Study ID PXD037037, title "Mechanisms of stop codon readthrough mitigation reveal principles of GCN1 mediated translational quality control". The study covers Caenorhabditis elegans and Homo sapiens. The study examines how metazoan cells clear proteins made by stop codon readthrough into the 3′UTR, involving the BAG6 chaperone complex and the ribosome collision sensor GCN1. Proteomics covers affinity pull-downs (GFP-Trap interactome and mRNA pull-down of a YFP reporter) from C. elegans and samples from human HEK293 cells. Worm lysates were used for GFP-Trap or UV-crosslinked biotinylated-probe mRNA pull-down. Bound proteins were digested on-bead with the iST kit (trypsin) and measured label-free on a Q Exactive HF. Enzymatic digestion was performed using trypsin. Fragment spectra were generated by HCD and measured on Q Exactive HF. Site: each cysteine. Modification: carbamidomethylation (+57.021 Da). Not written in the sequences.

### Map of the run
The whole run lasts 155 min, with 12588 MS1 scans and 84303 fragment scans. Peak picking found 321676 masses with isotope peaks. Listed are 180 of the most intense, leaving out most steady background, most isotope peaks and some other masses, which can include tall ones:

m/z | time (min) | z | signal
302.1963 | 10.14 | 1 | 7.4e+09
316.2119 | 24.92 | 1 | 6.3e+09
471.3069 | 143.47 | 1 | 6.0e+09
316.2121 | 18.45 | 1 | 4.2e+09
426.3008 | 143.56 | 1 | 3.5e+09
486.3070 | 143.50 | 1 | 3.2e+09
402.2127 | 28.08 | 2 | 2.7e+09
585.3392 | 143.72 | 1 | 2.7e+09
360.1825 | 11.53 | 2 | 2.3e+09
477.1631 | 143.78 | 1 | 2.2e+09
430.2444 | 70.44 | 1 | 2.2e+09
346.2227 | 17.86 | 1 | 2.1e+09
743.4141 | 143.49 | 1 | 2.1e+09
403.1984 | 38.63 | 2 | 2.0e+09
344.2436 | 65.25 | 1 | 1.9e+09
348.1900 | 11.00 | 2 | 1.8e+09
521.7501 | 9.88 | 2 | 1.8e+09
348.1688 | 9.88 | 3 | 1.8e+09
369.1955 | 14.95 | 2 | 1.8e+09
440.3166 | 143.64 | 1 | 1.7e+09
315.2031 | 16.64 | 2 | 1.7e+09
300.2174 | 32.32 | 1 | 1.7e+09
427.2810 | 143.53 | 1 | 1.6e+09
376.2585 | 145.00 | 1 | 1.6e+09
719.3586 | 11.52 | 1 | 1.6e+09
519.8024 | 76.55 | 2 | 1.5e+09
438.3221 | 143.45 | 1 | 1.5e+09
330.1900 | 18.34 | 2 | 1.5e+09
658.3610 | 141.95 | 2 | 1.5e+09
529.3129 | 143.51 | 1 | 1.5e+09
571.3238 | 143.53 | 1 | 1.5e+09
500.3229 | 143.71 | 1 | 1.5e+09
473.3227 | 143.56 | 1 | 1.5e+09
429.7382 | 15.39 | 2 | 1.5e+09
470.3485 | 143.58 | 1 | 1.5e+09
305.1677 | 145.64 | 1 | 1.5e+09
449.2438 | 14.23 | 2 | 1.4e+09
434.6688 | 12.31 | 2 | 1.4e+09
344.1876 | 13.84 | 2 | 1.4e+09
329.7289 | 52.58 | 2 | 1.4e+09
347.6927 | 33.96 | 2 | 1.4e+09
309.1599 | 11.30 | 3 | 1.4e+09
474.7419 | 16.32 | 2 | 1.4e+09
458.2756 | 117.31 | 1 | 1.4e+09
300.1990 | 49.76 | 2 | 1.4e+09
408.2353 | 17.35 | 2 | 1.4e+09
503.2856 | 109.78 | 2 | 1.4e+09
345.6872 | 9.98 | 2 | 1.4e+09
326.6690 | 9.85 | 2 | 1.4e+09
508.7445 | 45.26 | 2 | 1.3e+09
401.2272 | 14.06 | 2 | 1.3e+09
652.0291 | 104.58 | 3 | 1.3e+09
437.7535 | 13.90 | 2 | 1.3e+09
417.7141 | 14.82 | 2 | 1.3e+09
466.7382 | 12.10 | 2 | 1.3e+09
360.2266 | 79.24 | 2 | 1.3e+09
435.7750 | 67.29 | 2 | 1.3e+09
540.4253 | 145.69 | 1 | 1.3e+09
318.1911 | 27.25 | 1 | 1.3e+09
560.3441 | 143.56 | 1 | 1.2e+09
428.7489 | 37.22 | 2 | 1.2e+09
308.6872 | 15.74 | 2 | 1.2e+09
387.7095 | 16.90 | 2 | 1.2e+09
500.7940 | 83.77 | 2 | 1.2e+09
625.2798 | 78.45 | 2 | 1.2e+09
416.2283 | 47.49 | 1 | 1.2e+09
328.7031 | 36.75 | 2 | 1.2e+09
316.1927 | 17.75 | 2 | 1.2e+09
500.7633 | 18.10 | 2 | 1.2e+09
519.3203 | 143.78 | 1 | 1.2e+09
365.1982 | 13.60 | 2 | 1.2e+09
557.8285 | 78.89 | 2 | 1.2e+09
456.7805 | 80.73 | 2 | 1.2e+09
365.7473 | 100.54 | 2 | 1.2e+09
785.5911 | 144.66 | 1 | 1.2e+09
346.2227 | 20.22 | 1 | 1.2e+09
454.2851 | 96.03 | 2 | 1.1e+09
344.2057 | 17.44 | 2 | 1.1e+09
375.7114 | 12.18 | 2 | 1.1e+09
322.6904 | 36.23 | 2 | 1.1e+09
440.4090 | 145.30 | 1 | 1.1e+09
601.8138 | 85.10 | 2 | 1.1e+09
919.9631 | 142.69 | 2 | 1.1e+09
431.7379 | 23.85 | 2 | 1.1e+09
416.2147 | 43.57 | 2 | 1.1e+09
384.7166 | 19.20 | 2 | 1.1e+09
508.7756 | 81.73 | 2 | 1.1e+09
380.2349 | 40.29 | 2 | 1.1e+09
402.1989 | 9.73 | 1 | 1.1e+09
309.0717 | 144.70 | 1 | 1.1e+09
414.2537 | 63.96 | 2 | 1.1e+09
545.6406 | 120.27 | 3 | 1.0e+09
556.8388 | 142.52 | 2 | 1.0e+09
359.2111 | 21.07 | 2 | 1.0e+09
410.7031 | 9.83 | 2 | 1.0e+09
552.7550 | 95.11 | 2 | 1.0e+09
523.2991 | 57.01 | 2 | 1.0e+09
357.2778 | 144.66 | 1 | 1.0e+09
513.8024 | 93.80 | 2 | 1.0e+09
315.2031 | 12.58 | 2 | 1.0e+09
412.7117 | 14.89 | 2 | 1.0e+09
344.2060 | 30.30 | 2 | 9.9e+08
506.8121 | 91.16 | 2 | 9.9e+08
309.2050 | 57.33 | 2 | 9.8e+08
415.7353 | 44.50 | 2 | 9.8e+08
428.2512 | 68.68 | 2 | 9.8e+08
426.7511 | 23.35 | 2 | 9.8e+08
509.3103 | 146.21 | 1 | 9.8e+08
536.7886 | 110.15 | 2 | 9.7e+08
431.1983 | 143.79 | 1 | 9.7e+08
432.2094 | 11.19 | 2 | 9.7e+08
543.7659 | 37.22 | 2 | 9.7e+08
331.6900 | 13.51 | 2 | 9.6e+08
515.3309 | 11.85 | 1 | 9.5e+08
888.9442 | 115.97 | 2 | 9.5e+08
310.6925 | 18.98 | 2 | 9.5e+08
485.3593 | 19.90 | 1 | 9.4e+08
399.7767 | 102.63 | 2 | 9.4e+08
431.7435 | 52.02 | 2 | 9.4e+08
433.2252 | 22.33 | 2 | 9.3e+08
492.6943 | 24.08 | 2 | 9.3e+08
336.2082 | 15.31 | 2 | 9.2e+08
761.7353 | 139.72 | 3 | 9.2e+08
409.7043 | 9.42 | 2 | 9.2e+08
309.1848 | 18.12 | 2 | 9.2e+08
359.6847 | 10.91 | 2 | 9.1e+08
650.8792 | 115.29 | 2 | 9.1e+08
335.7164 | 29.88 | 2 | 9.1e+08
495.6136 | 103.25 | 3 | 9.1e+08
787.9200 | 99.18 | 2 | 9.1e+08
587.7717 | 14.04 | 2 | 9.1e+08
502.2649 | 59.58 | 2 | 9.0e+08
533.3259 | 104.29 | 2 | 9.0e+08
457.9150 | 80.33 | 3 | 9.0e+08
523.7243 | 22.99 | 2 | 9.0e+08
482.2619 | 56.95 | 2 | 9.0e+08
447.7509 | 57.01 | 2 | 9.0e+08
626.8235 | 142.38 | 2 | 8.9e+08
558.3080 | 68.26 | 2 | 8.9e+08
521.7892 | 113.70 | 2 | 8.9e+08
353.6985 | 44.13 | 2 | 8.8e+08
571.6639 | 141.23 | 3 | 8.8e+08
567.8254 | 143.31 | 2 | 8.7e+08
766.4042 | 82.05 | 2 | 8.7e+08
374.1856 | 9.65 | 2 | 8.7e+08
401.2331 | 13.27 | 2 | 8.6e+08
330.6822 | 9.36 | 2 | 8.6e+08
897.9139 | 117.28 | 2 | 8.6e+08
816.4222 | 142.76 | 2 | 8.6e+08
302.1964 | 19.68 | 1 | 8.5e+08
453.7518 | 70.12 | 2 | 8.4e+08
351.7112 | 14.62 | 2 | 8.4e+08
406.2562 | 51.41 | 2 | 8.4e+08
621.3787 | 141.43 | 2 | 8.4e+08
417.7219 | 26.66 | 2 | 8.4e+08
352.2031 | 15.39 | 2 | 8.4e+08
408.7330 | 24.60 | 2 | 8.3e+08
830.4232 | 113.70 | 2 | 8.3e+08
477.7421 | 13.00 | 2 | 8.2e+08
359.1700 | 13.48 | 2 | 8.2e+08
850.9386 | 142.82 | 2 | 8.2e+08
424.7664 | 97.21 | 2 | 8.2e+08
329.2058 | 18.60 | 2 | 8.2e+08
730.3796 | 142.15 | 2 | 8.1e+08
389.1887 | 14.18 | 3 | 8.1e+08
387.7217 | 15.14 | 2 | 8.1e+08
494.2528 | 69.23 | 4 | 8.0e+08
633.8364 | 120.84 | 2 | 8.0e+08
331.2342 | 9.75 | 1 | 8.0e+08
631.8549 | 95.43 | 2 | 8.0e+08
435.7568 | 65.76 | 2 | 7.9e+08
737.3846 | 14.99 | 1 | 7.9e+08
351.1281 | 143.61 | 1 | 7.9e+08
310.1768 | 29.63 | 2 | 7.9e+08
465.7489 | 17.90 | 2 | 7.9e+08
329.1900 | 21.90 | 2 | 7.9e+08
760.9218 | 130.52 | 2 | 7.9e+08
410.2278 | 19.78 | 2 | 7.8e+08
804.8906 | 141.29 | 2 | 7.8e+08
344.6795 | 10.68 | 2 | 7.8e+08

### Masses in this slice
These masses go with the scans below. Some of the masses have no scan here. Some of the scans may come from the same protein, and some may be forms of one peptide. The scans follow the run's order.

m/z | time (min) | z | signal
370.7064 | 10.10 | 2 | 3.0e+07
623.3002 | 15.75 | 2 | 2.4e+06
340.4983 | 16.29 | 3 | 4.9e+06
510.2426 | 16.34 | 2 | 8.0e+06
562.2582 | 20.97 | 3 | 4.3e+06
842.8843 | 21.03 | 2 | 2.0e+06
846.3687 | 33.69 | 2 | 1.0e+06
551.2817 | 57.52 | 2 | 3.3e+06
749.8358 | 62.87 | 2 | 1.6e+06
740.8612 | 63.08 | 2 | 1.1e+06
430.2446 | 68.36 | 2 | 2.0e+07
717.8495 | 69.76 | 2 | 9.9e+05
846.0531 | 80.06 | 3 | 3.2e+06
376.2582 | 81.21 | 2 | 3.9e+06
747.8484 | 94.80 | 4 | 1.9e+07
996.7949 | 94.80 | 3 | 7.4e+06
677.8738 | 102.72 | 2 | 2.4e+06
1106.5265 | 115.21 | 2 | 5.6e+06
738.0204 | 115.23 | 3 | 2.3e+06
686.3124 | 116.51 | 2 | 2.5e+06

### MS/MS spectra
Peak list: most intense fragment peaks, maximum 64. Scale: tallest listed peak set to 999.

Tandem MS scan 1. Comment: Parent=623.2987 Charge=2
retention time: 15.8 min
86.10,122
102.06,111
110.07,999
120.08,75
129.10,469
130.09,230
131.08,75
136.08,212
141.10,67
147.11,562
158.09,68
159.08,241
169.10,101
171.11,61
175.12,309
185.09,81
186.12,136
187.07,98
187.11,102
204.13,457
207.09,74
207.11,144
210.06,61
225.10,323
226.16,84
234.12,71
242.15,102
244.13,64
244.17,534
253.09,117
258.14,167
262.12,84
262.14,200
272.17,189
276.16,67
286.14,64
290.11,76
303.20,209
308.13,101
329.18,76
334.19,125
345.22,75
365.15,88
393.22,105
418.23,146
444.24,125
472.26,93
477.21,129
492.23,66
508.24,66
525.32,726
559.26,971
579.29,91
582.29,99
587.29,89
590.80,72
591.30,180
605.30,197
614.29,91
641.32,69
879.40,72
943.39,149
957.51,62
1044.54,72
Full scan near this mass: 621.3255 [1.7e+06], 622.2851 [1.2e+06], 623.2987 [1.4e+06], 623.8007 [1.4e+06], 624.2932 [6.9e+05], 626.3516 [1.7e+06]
Peak assignments:
| m/z | ion |
|---|---|
| 147.11 | y(1)+ +K |
| 204.13 | y(2)+ +G |
| 303.20 | y(3)+ +V |
| 418.23 | y(4)+ +D |
| 225.10 | b(2)+ +HS |
| 365.15 | b(7)++ |
| 943.39 | b(9)+ +VD |
| 129.10 | y(1)-H2O+ |
| 130.09 | y(1)-NH3+ |
| 186.12 | y(2)-H2O+ |
| 187.11 | y(2)-NH3+ |
| 207.09 | b(2)-H2O+ |
| 879.40 | b(9)-CH4SO+ |
| 591.30 | p-CH4SO++ |
| 614.29 | p-H2O++ |
| 110.07 | imm. H |
Proposed peptide: HSTM[+15.9949]GQAVDVGK
P(correct): 99%

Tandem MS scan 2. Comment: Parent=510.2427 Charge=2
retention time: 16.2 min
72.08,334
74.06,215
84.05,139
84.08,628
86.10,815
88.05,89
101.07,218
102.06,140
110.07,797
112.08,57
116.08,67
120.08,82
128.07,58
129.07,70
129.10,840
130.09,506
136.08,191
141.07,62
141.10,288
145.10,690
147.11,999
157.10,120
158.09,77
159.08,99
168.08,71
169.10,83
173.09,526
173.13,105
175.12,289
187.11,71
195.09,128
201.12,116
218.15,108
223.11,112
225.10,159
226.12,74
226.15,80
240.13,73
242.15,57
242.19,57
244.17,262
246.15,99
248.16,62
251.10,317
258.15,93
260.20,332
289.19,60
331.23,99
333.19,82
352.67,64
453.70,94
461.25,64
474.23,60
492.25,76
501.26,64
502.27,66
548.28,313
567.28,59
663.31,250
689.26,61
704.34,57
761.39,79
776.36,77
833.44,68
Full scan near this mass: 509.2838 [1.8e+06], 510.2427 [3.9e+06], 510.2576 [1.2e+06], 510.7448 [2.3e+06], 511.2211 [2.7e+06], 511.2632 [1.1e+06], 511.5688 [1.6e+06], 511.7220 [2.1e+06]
Peak assignments:
| m/z | ion |
|---|---|
| 147.11 | y(1)+ +K |
| 218.15 | y(2)+ +A |
| 289.19 | y(3)+ +A |
| 567.28 | y(5)+ +YD |
| 704.34 | y(6)+ +H |
| 352.67 | y(6)++ |
| 453.70 | y(8)++ +SD |
| 201.12 | b(2)+ +IS |
| 129.10 | y(1)-H2O+ |
| 130.09 | y(1)-NH3+ |
| 173.13 | a(2)+ |
| 84.08 | imm. K-NH3 |
| 86.10 | imm. L/I |
| 110.07 | imm. H |
| 136.08 | imm. Y |
Proposed peptide: ISDHYDAAK
P(correct): 99%

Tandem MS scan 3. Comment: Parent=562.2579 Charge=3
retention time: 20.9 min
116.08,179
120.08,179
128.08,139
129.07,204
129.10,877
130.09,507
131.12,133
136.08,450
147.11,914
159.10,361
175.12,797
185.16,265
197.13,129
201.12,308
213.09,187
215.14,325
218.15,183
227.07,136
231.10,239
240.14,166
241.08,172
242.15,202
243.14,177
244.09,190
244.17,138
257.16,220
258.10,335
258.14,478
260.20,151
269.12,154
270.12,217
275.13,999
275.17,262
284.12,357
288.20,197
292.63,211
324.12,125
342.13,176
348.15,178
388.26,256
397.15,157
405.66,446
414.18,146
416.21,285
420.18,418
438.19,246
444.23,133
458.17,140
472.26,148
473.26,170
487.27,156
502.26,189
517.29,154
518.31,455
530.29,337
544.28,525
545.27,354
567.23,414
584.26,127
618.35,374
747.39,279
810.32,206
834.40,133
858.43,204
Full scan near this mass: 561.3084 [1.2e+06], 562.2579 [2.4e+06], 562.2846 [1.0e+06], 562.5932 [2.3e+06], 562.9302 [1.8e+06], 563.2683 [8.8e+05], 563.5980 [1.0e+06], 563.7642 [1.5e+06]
Peak assignments:
| m/z | ion |
|---|---|
| 147.11 | y(1)+ +K |
| 275.17 | y(2)+ +Q |
| 388.26 | y(3)+ +L |
| 618.35 | y(5)+ +TE |
| 747.39 | y(6)+ +E |
| 275.13 | b(2)+ +HH |
| 438.19 | b(3)+ +Y |
| 567.23 | b(4)+ +E |
| 284.12 | b(4)++ |
| 348.15 | b(5)++ +Q |
| 810.32 | b(6)+ +D |
| 405.66 | b(6)++ |
| 129.10 | y(1)-H2O+ |
| 130.09 | y(1)-NH3+ |
| 257.16 | y(2)-H2O+ |
| 258.14 | y(2)-NH3+ |
| 858.43 | y(7)-NH3+ |
| 420.18 | b(3)-H2O+ |
| 397.15 | b(6)-NH3++ |
| 213.09 | ET-H2O internal |
| 231.10 | ET internal |
| 242.15 | LQ internal |
| 244.09 | QD internal |
| 136.08 | imm. Y |
Proposed peptide: HHYEQDQETELQK
P(correct): 99%

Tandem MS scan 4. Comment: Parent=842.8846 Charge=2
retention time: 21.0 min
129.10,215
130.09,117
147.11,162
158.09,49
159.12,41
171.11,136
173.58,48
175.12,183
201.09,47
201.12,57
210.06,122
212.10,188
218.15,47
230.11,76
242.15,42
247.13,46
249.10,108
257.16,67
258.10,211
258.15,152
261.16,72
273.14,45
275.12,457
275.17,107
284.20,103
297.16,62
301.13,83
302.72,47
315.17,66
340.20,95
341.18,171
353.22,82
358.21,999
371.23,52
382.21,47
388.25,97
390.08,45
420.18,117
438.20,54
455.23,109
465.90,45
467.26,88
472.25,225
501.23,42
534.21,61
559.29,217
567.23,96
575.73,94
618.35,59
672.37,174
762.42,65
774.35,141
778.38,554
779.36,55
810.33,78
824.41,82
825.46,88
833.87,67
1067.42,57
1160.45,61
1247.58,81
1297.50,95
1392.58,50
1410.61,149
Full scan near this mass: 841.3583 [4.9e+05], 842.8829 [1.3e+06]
Same neutral mass as scan 3, at another charge and at about the same time. Recurring here: that scan's b(2)+, b(3)+, b(4)+, b(6)+, y(1)+, y(2)+, y(3)+ and y(5)+.
Peak assignments:
| m/z | ion |
|---|---|
| 147.11 | y(1)+ +K |
| 275.17 | y(2)+ +Q |
| 388.25 | y(3)+ +L |
| 618.35 | y(5)+ +TE |
| 1247.58 | y(10)+ |
| 774.35 | y(12)++ +HY |
| 275.12 | b(2)+ +HH |
| 438.20 | b(3)+ +Y |
| 567.23 | b(4)+ +E |
| 810.33 | b(6)+ +QD |
| 1067.42 | b(8)+ +QE |
| 534.21 | b(8)++ |
| 1297.50 | b(10)+ +TE |
| 1410.61 | b(11)+ +L |
| 129.10 | y(1)-H2O+ |
| 130.09 | y(1)-NH3+ |
| 257.16 | y(2)-H2O+ |
| 258.15 | y(2)-NH3+ |
| 371.23 | y(3)-NH3+ |
| 420.18 | b(3)-H2O+ |
| 575.73 | b(9)-H2O++ |
| 1392.58 | b(11)-H2O+ |
| 247.13 | a(2)+ |
| 833.87 | p-H2O++ |
Proposed peptide: HHYEQDQETELQK
P(correct): 99%

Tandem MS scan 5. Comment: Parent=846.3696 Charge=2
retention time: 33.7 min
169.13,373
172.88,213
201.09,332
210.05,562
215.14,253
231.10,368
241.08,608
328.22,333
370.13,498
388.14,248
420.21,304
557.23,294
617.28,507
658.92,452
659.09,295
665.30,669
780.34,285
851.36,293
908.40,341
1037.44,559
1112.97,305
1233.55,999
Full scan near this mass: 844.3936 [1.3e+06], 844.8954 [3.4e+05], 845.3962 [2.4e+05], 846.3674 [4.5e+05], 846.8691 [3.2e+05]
Peak assignments:
| m/z | ion |
|---|---|
| 665.30 | y(7)+ |
| 780.34 | y(8)+ +D |
| 851.36 | y(9)+ +A |
| 908.40 | y(10)+ +G |
| 1037.44 | y(11)+ +E |
| 1233.55 | y(13)+ +PV |
| 617.28 | y(13)++ |
| 388.14 | b(3)+ +EEE |
| 241.08 | b(2)-H2O+ |
| 370.13 | b(3)-H2O+ |
| 231.10 | a(2)+ |
| 201.09 | EA internal |
Proposed peptide: EEEAPVEGADGEGTSSK
P(correct): 90%

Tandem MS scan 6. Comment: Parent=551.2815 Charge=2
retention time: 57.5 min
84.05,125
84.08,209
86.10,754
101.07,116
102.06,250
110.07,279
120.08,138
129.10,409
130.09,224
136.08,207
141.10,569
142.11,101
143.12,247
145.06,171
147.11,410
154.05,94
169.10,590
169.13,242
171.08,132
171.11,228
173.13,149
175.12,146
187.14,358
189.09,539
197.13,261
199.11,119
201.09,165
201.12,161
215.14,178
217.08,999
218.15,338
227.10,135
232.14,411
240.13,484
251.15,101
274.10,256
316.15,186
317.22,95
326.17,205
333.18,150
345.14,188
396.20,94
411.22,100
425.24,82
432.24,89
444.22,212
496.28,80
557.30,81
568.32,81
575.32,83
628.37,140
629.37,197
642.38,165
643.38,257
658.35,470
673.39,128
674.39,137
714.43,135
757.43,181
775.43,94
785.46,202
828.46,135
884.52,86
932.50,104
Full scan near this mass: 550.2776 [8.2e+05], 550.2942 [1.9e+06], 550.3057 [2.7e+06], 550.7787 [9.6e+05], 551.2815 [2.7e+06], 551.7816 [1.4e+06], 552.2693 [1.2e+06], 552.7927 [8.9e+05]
Peak assignments:
| m/z | ion |
|---|---|
| 175.12 | y(1)+ +R |
| 232.14 | y(2)+ +G |
| 444.22 | y(4)+ +PD |
| 557.30 | y(5)+ +L |
| 757.43 | y(7)+ +VT |
| 828.46 | y(8)+ +A |
| 145.06 | b(2)+ +SG |
| 274.10 | b(3)+ +E |
| 345.14 | b(4)+ +A |
| 326.17 | LPD internal |
| 84.05 | imm. E-H2O |
| 86.10 | imm. L/I |
| 102.06 | imm. E |
Proposed peptide: SGEAVTLPDGR
P(correct): 99%

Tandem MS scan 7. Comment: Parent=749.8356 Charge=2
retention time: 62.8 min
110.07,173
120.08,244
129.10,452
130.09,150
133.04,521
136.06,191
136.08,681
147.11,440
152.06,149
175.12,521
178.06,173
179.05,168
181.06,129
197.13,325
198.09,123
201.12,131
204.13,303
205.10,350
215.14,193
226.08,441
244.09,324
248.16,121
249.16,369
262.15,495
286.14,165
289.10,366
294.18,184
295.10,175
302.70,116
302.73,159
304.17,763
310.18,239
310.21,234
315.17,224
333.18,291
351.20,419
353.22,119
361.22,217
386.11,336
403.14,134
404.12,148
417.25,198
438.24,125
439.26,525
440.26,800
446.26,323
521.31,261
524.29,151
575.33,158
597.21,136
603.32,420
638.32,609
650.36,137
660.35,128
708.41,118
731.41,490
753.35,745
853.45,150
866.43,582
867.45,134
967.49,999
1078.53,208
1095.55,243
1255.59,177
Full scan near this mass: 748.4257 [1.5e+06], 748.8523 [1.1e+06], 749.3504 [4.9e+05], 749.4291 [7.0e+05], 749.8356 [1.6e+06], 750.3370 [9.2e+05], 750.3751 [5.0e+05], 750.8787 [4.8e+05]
Peak assignments:
| m/z | ion |
|---|---|
| 175.12 | y(1)+ +R |
| 262.15 | y(2)+ +S |
| 361.22 | y(3)+ +V |
| 524.29 | y(4)+ +Y |
| 638.32 | y(5)+ +N |
| 753.35 | y(6)+ +D |
| 866.43 | y(7)+ +L |
| 967.49 | y(8)+ +T |
| 1095.55 | y(9)+ +Q |
| 1255.59 | y(10)+ +C |
| 244.09 | b(2)+ +EN |
| 404.12 | b(3)+ +C |
| 1078.53 | y(9)-NH3+ |
| 226.08 | b(2)-H2O+ |
| 386.11 | b(3)-H2O+ |
| 403.14 | NCQ internal |
| 133.04 | imm. C(cam) |
| 136.08 | imm. Y |
Proposed peptide: ENCQTLDNYVSR
P(correct): 99%

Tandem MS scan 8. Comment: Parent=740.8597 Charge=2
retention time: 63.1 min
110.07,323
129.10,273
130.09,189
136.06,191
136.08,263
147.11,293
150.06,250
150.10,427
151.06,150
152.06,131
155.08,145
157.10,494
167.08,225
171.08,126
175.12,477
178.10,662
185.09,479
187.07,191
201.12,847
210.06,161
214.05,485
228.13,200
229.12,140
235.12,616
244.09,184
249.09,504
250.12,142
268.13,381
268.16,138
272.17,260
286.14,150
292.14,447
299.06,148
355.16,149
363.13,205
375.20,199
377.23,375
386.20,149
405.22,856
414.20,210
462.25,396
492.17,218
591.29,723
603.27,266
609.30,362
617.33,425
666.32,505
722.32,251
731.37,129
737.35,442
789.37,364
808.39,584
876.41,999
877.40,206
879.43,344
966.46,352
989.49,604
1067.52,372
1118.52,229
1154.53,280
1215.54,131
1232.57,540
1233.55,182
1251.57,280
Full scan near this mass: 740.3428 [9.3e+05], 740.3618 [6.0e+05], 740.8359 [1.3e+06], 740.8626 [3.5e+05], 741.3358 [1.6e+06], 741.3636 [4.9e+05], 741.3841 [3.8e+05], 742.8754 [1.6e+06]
Peak assignments:
| m/z | ion |
|---|---|
| 175.12 | y(1)+ +R |
| 272.17 | y(2)+ +P |
| 609.30 | y(5)+ +SSY |
| 666.32 | y(6)+ +G |
| 737.35 | y(7)+ +A |
| 808.39 | y(8)+ +A |
| 879.43 | y(9)+ +A |
| 966.46 | y(10)+ +S |
| 1067.52 | y(11)+ +T |
| 1154.53 | y(12)+ +S |
| 229.12 | b(2)+ +DI |
| 591.29 | y(5)-H2O+ |
| 201.12 | a(2)+ |
| 268.13 | PST-H2O internal |
| 286.14 | PST internal |
| 136.08 | imm. Y |
Proposed peptide: DIPSTSAAAGSSYPR picked at isotope +1
P(correct): 99%

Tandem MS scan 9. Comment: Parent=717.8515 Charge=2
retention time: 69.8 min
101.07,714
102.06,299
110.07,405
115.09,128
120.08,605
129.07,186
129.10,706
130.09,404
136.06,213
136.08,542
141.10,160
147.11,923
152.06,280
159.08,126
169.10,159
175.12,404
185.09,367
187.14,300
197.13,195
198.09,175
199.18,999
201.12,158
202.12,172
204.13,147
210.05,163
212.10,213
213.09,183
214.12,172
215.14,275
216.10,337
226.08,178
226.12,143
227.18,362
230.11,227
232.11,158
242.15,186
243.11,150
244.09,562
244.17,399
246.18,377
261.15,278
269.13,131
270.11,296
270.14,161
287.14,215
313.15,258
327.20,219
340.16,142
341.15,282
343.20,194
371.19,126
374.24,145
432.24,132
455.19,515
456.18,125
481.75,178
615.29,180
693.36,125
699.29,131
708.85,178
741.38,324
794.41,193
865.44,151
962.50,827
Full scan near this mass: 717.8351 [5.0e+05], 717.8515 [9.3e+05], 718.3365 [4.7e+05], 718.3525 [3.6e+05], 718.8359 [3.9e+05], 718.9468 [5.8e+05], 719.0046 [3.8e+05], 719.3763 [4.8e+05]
Peak assignments:
| m/z | ion |
|---|---|
| 147.11 | y(1)+ +K |
| 246.18 | y(2)+ +V |
| 432.24 | y(4)+ +AD |
| 693.36 | y(6)+ +NF |
| 794.41 | y(7)+ +T |
| 865.44 | y(8)+ +A |
| 962.50 | y(9)+ +P |
| 481.75 | y(9)++ |
| 230.11 | b(2)+ +QT |
| 287.14 | b(3)+ +G |
| 129.10 | y(1)-H2O+ |
| 130.09 | y(1)-NH3+ |
| 343.20 | y(3)-H2O+ |
| 212.10 | b(2)-H2O+ |
| 213.09 | b(2)-NH3+ |
| 269.13 | b(3)-H2O+ |
| 270.11 | b(3)-NH3+ |
| 340.16 | b(4)-H2O+ |
| 341.15 | b(4)-NH3+ |
| 455.19 | b(5)-H2O+ |
| 456.18 | b(5)-NH3+ |
| 101.07 | a(1)+ |
| 202.12 | a(2)+ |
| 708.85 | p-H2O++ |
| 129.07 | GA internal |
| 141.10 | PA-CO internal |
| 159.08 | TG internal |
| 169.10 | PA internal |
| 198.09 | TN-H2O internal |
| 216.10 | TN internal |
| 244.09 | GAD internal |
| 270.14 | PAT internal |
| 120.08 | imm. F |
Proposed peptide: QTGADPATNFADVK
P(correct): 99%

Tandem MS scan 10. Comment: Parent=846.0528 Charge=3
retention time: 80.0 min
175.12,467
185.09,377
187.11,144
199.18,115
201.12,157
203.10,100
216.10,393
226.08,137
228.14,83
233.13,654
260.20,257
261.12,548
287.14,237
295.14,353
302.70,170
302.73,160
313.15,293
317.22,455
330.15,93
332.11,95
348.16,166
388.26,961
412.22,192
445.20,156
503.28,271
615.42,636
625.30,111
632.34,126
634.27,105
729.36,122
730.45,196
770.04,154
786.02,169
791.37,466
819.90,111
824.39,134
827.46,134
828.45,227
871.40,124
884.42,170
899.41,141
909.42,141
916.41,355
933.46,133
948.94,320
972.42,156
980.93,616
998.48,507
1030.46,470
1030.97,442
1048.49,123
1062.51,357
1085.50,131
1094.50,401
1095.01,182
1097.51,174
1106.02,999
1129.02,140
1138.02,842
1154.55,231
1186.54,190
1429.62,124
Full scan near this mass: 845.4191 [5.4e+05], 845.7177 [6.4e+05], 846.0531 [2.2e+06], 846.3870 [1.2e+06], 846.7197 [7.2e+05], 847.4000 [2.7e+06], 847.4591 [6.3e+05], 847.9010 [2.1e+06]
Peak assignments:
| m/z | ion |
|---|---|
| 260.20 | y(2)+ +LK |
| 317.22 | y(3)+ +G |
| 388.26 | y(4)+ +A |
| 503.28 | y(5)+ +D |
| 632.34 | y(6)+ +E |
| 909.42 | y(8)+ +NY |
| 916.41 | y(15)++ |
| 980.93 | y(16)++ +E |
| 1030.46 | y(17)++ +V |
| 1094.50 | y(18)++ +Q |
| 1138.02 | y(19)++ +S |
| 1186.54 | y(20)++ +P |
| 791.37 | y(20)+++ |
| 261.12 | b(2)+ +YP |
| 348.16 | b(3)+ +S |
| 625.30 | b(10)++ |
| 884.42 | y(15)-CH4SO++ |
| 948.94 | y(16)-CH4SO++ |
| 972.42 | y(16)-NH3++ |
| 1062.51 | y(18)-CH4SO++ |
| 1085.50 | y(18)-H2O++ |
| 1106.02 | y(19)-CH4SO++ |
| 1129.02 | y(19)-H2O++ |
| 330.15 | b(3)-H2O+ |
| 233.13 | a(2)+ |
| 185.09 | PS internal |
| 216.10 | SQ internal |
| 228.14 | QV internal |
| 295.14 | PSQ-H2O internal |
| 313.15 | PSQ internal |
| 412.22 | PSQV internal |
Proposed peptide: YPSQVEERPYTM[+15.9949]ENYEDAGLK picked at isotope +1
P(correct): 95%

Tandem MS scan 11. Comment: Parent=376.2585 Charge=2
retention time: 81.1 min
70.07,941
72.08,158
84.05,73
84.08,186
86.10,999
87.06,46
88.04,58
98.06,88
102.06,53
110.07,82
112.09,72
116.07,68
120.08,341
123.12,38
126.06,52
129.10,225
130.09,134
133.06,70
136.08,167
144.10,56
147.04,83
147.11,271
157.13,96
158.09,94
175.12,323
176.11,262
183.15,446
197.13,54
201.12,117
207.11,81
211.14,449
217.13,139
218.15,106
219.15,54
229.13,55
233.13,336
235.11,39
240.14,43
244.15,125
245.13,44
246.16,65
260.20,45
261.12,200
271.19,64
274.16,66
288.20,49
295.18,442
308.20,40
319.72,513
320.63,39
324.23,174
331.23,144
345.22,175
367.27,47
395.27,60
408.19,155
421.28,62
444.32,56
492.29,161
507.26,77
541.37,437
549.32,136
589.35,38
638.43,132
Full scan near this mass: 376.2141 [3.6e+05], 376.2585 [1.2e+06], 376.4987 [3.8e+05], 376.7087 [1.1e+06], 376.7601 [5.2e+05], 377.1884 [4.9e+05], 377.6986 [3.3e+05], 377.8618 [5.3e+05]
Peak assignments:
| m/z | ion |
|---|---|
| 147.11 | y(1)+ +K |
| 218.15 | y(2)+ +A |
| 331.23 | y(3)+ +L |
| 444.32 | y(4)+ +L |
| 541.37 | y(5)+ +P |
| 271.19 | y(5)++ |
| 638.43 | y(6)+ +P |
| 319.72 | y(6)++ |
| 211.14 | b(2)+ +LP |
| 308.20 | b(3)+ +P |
| 421.28 | b(4)+ +L |
| 129.10 | y(1)-H2O+ |
| 130.09 | y(1)-NH3+ |
| 201.12 | y(2)-NH3+ |
| 183.15 | a(2)+ |
| 324.23 | PLL internal |
| 395.27 | PLLA internal |
| 70.07 | imm. P |
| 84.08 | imm. K-NH3 |
| 86.10 | imm. L/I |
Proposed peptide: LPPLLAK
P(correct): 99%

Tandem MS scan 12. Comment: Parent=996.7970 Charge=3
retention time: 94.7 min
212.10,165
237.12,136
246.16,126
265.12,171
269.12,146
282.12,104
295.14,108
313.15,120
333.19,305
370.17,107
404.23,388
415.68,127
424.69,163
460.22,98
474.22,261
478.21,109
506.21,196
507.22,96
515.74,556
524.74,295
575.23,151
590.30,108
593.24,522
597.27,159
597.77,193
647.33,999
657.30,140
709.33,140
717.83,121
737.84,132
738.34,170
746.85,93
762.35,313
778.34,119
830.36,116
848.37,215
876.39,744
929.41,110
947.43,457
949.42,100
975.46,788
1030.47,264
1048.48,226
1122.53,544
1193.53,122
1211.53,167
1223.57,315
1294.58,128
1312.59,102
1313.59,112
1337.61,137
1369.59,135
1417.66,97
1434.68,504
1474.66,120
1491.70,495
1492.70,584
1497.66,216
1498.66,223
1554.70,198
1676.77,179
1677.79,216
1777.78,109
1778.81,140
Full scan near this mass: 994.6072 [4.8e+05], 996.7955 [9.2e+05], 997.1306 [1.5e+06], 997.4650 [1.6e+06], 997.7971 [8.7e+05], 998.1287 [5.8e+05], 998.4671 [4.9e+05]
Peak assignments:
| m/z | ion |
|---|---|
| 246.16 | y(2)+ +AR |
| 333.19 | y(3)+ +S |
| 404.23 | y(4)+ +A |
| 590.30 | y(5)+ +W |
| 647.33 | y(6)+ +G |
| 762.35 | y(7)+ +D |
| 876.39 | y(8)+ +N |
| 975.46 | y(9)+ +V |
| 1122.53 | y(10)+ +F |
| 1223.57 | y(11)+ +T |
| 1337.61 | y(12)+ +N |
| 1434.68 | y(13)+ +P |
| 717.83 | y(13)++ |
| 1491.70 | y(14)+ +G |
| 1676.77 | y(16)+ +GQ |
| 282.12 | b(3)+ +GHS |
| 506.21 | b(5)+ +SH |
| 593.24 | b(6)+ +S |
| 848.37 | b(9)+ +PSA |
| 424.69 | b(9)++ |
| 947.43 | b(10)+ +V |
| 474.22 | b(10)++ |
| 1048.48 | b(11)+ +T |
| 524.74 | b(11)++ |
| 1211.53 | b(12)+ +Y |
| 1312.59 | b(13)+ +T |
| 1497.66 | b(15)+ +GQ |
| 1554.70 | b(16)+ +G |
| 1417.66 | y(13)-NH3+ |
| 709.33 | y(13)-NH3++ |
| 1474.66 | y(14)-NH3+ |
| 737.84 | y(14)-NH3++ |
| 575.23 | b(6)-H2O+ |
| 830.36 | b(9)-H2O+ |
| 415.68 | b(9)-H2O++ |
| 929.41 | b(10)-H2O+ |
| 1030.47 | b(11)-H2O+ |
| 515.74 | b(11)-H2O++ |
| 1193.53 | b(12)-H2O+ |
| 597.27 | b(12)-H2O++ |
| 1294.58 | b(13)-H2O+ |
| 478.21 | a(5)+ |
| 212.10 | PN internal |
| 237.12 | TY-CO internal |
| 265.12 | TY internal |
| 269.12 | GPN internal |
| 295.14 | PNT-H2O internal |
| 313.15 | PNT internal |
| 370.17 | GPNT internal |
| 460.22 | PNTF internal |
| 597.77 | b(12)-H2O++ M+1 |
| 738.34 | y(14)-NH3++ M+1 |
| 1313.59 | b(13)+ M+1 |
| 1492.70 | y(14)+ M+1 |
| 1498.66 | b(15)+ M+1 |
Proposed peptide: GHSSHSPSAVTYTGQGPNTFVNDGWASAR
P(correct): 98%

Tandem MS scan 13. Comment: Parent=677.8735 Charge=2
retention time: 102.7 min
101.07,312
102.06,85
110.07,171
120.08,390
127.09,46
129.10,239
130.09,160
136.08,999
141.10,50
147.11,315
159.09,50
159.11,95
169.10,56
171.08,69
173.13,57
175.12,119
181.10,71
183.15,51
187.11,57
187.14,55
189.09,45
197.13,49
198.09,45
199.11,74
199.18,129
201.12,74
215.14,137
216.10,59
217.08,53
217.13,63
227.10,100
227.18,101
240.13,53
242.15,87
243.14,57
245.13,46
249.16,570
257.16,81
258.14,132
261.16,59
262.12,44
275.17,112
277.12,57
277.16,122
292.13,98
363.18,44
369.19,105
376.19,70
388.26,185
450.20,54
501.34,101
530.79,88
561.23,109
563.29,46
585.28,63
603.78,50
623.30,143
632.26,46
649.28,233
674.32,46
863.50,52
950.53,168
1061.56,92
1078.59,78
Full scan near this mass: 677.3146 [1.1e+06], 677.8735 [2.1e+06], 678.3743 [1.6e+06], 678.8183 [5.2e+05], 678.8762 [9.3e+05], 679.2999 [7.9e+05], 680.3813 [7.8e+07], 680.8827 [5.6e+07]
Peak assignments:
| m/z | ion |
|---|---|
| 147.11 | y(1)+ +K |
| 275.17 | y(2)+ +Q |
| 388.26 | y(3)+ +L |
| 501.34 | y(4)+ +L |
| 863.50 | y(7)+ +TNF |
| 950.53 | y(8)+ +S |
| 1078.59 | y(9)+ +Q |
| 277.16 | b(2)+ +LY |
| 129.10 | y(1)-H2O+ |
| 130.09 | y(1)-NH3+ |
| 257.16 | y(2)-H2O+ |
| 258.14 | y(2)-NH3+ |
| 1061.56 | y(9)-NH3+ |
| 530.79 | y(9)-H2O++ |
| 249.16 | a(2)+ |
| 171.08 | ST-H2O internal |
| 189.09 | ST internal |
| 198.09 | QS-H2O internal |
| 199.18 | LL-CO internal |
| 216.10 | QS internal |
| 227.18 | LL internal |
| 242.15 | LQ internal |
| 261.16 | FL internal |
| 262.12 | NF internal |
| 292.13 | YQ internal |
| 450.20 | STNF internal |
| 101.07 | imm. Q |
| 120.08 | imm. F |
| 136.08 | imm. Y |
Proposed peptide: LYQSTNFLLQK
P(correct): 99%

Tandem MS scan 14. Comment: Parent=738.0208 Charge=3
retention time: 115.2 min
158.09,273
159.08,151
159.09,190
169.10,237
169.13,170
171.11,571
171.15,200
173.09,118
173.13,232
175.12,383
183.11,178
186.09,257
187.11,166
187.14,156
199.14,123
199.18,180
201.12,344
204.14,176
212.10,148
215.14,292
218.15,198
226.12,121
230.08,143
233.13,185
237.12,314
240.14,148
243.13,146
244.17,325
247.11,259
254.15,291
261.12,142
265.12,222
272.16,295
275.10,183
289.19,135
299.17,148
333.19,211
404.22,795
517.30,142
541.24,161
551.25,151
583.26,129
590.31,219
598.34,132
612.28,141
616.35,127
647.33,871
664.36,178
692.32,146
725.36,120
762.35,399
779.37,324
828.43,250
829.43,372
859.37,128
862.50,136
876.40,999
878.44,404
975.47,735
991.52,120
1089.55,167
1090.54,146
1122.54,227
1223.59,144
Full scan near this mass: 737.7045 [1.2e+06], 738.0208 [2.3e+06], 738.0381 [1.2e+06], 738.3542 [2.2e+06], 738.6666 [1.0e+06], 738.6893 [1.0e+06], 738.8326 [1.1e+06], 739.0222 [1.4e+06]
Relative to scan 12, the neutral mass is about 776.33 Da lighter. Shared peaks include that scan's y(4)+, y(5)+, y(6)+, y(7)+, y(8)+, y(9)+, y(10)+ and y(11)+. Moved by the same mass: scan 12's b(11)+ to 272.16 (b(3)+ here).
Peak assignments:
| m/z | ion |
|---|---|
| 175.12 | y(1)+ +R |
| 333.19 | y(3)+ +SA |
| 404.22 | y(4)+ +A |
| 590.31 | y(5)+ +W |
| 647.33 | y(6)+ +G |
| 762.35 | y(7)+ +D |
| 876.40 | y(8)+ +N |
| 975.47 | y(9)+ +V |
| 1122.54 | y(10)+ +F |
| 1223.59 | y(11)+ +T |
| 171.11 | b(2)+ +AV |
| 272.16 | b(3)+ +T |
| 158.09 | y(1)-NH3+ |
| 859.37 | y(8)-NH3+ |
| 254.15 | b(3)-H2O+ |
| 244.17 | a(3)+ |
| 159.08 | TG internal |
| 173.13 | VT-CO internal |
| 183.11 | VT-H2O internal |
| 186.09 | GQ internal |
| 201.12 | VT internal |
| 212.10 | PN internal |
| 230.08 | ND internal |
| 237.12 | TY-CO internal |
| 247.11 | TY-H2O internal |
| 265.12 | TY internal |
| 159.09 | imm. W |
Proposed peptide: AVTYTGQGPNTFVNDGWASAR
P(correct): 99%

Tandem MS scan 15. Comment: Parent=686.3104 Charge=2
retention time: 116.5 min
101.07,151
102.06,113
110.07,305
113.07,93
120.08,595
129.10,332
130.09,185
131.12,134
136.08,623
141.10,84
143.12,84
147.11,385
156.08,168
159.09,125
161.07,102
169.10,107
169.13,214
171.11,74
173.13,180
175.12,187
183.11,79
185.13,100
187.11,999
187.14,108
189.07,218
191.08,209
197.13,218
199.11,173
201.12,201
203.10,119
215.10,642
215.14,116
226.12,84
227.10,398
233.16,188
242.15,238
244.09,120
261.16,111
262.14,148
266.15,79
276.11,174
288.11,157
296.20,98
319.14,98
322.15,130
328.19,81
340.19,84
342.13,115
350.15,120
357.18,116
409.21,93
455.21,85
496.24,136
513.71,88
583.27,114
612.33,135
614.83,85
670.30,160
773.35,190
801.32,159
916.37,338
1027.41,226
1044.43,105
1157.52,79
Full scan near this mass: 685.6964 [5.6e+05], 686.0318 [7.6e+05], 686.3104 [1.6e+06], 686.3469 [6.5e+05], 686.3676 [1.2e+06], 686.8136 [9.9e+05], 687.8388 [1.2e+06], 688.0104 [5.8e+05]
Peak assignments:
| m/z | ion |
|---|---|
| 147.11 | y(1)+ +K |
| 262.14 | y(2)+ +D |
| 409.21 | y(3)+ +F |
| 496.24 | y(4)+ +S |
| 583.27 | y(5)+ +S |
| 670.30 | y(6)+ +S |
| 916.37 | y(8)+ +DM |
| 1044.43 | y(9)+ +Q |
| 1157.52 | y(10)+ +L |
| 215.10 | b(2)+ +DV |
| 328.19 | b(3)+ +L |
| 129.10 | y(1)-H2O+ |
| 130.09 | y(1)-NH3+ |
| 1027.41 | y(9)-NH3+ |
| 513.71 | y(9)-H2O++ |
| 187.11 | a(2)+ |
| 357.18 | LQD internal |
| 101.07 | imm. Q |
| 120.08 | imm. F |
Proposed peptide: DVLQDMSSSFDK
P(correct): 99%

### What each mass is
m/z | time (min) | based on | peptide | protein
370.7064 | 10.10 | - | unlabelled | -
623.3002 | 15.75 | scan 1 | HSTM[+15.9949]GQAVDVGK | hoe-1
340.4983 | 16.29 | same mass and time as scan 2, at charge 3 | ISDHYDAAK | thoc-2
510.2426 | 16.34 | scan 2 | ISDHYDAAK | thoc-2
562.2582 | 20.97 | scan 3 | HHYEQDQETELQK | chd-3
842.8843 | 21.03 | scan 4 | HHYEQDQETELQK | chd-3
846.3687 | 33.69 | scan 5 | EEEAPVEGADGEGTSSK | chd-3
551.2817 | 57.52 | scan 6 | SGEAVTLPDGR | hoe-1
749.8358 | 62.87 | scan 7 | ENCQTLDNYVSR | memb-1
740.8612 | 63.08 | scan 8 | DIPSTSAAAGSSYPR picked at isotope +1 | chd-3
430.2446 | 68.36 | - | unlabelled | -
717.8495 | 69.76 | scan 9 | QTGADPATNFADVK | chd-3
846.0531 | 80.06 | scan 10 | YPSQVEERPYTM[+15.9949]ENYEDAGLK picked at isotope +1 | hoe-1
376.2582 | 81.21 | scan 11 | LPPLLAK | chd-3
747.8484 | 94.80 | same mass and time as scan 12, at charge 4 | GHSSHSPSAVTYTGQGPNTFVNDGWASAR | cox-7c
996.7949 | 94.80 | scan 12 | GHSSHSPSAVTYTGQGPNTFVNDGWASAR | cox-7c
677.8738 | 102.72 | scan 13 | LYQSTNFLLQK | memb-1
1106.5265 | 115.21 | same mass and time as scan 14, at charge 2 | AVTYTGQGPNTFVNDGWASAR | cox-7c
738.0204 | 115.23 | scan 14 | AVTYTGQGPNTFVNDGWASAR | cox-7c
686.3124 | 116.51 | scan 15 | DVLQDMSSSFDK | hoe-1

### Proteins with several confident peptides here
- Scans 1, 6, 10 and 15: 4 peptides of Zinc phosphodiesterase ELAC protein 2 homolog (hoe-1, O44476). These scans cover residues 204-224, 287-297, 650-661 and 733-744 of its 833 residues.
- Scans 3, 4, 5, 8, 9 and 11: 5 peptides of Chromodomain-helicase-DNA-binding protein 3 homolog (chd-3, Q22516). These scans cover residues 1120-1136, 1220-1232, 1298-1304, 1557-1570 and 1772-1786 of its 1787 residues.
- Scans 7 and 13: 2 peptides of Golgi SNAP receptor complex member 2 homolog memb-1 (memb-1, P41941). These scans cover residues 4-14 and 47-58 of its 213 residues.
- Scans 12 and 14: 2 peptides of Cytochrome c oxidase polypeptide VIIc (cox-7c, O18687). These scans cover residues 17-45 of its 84 residues.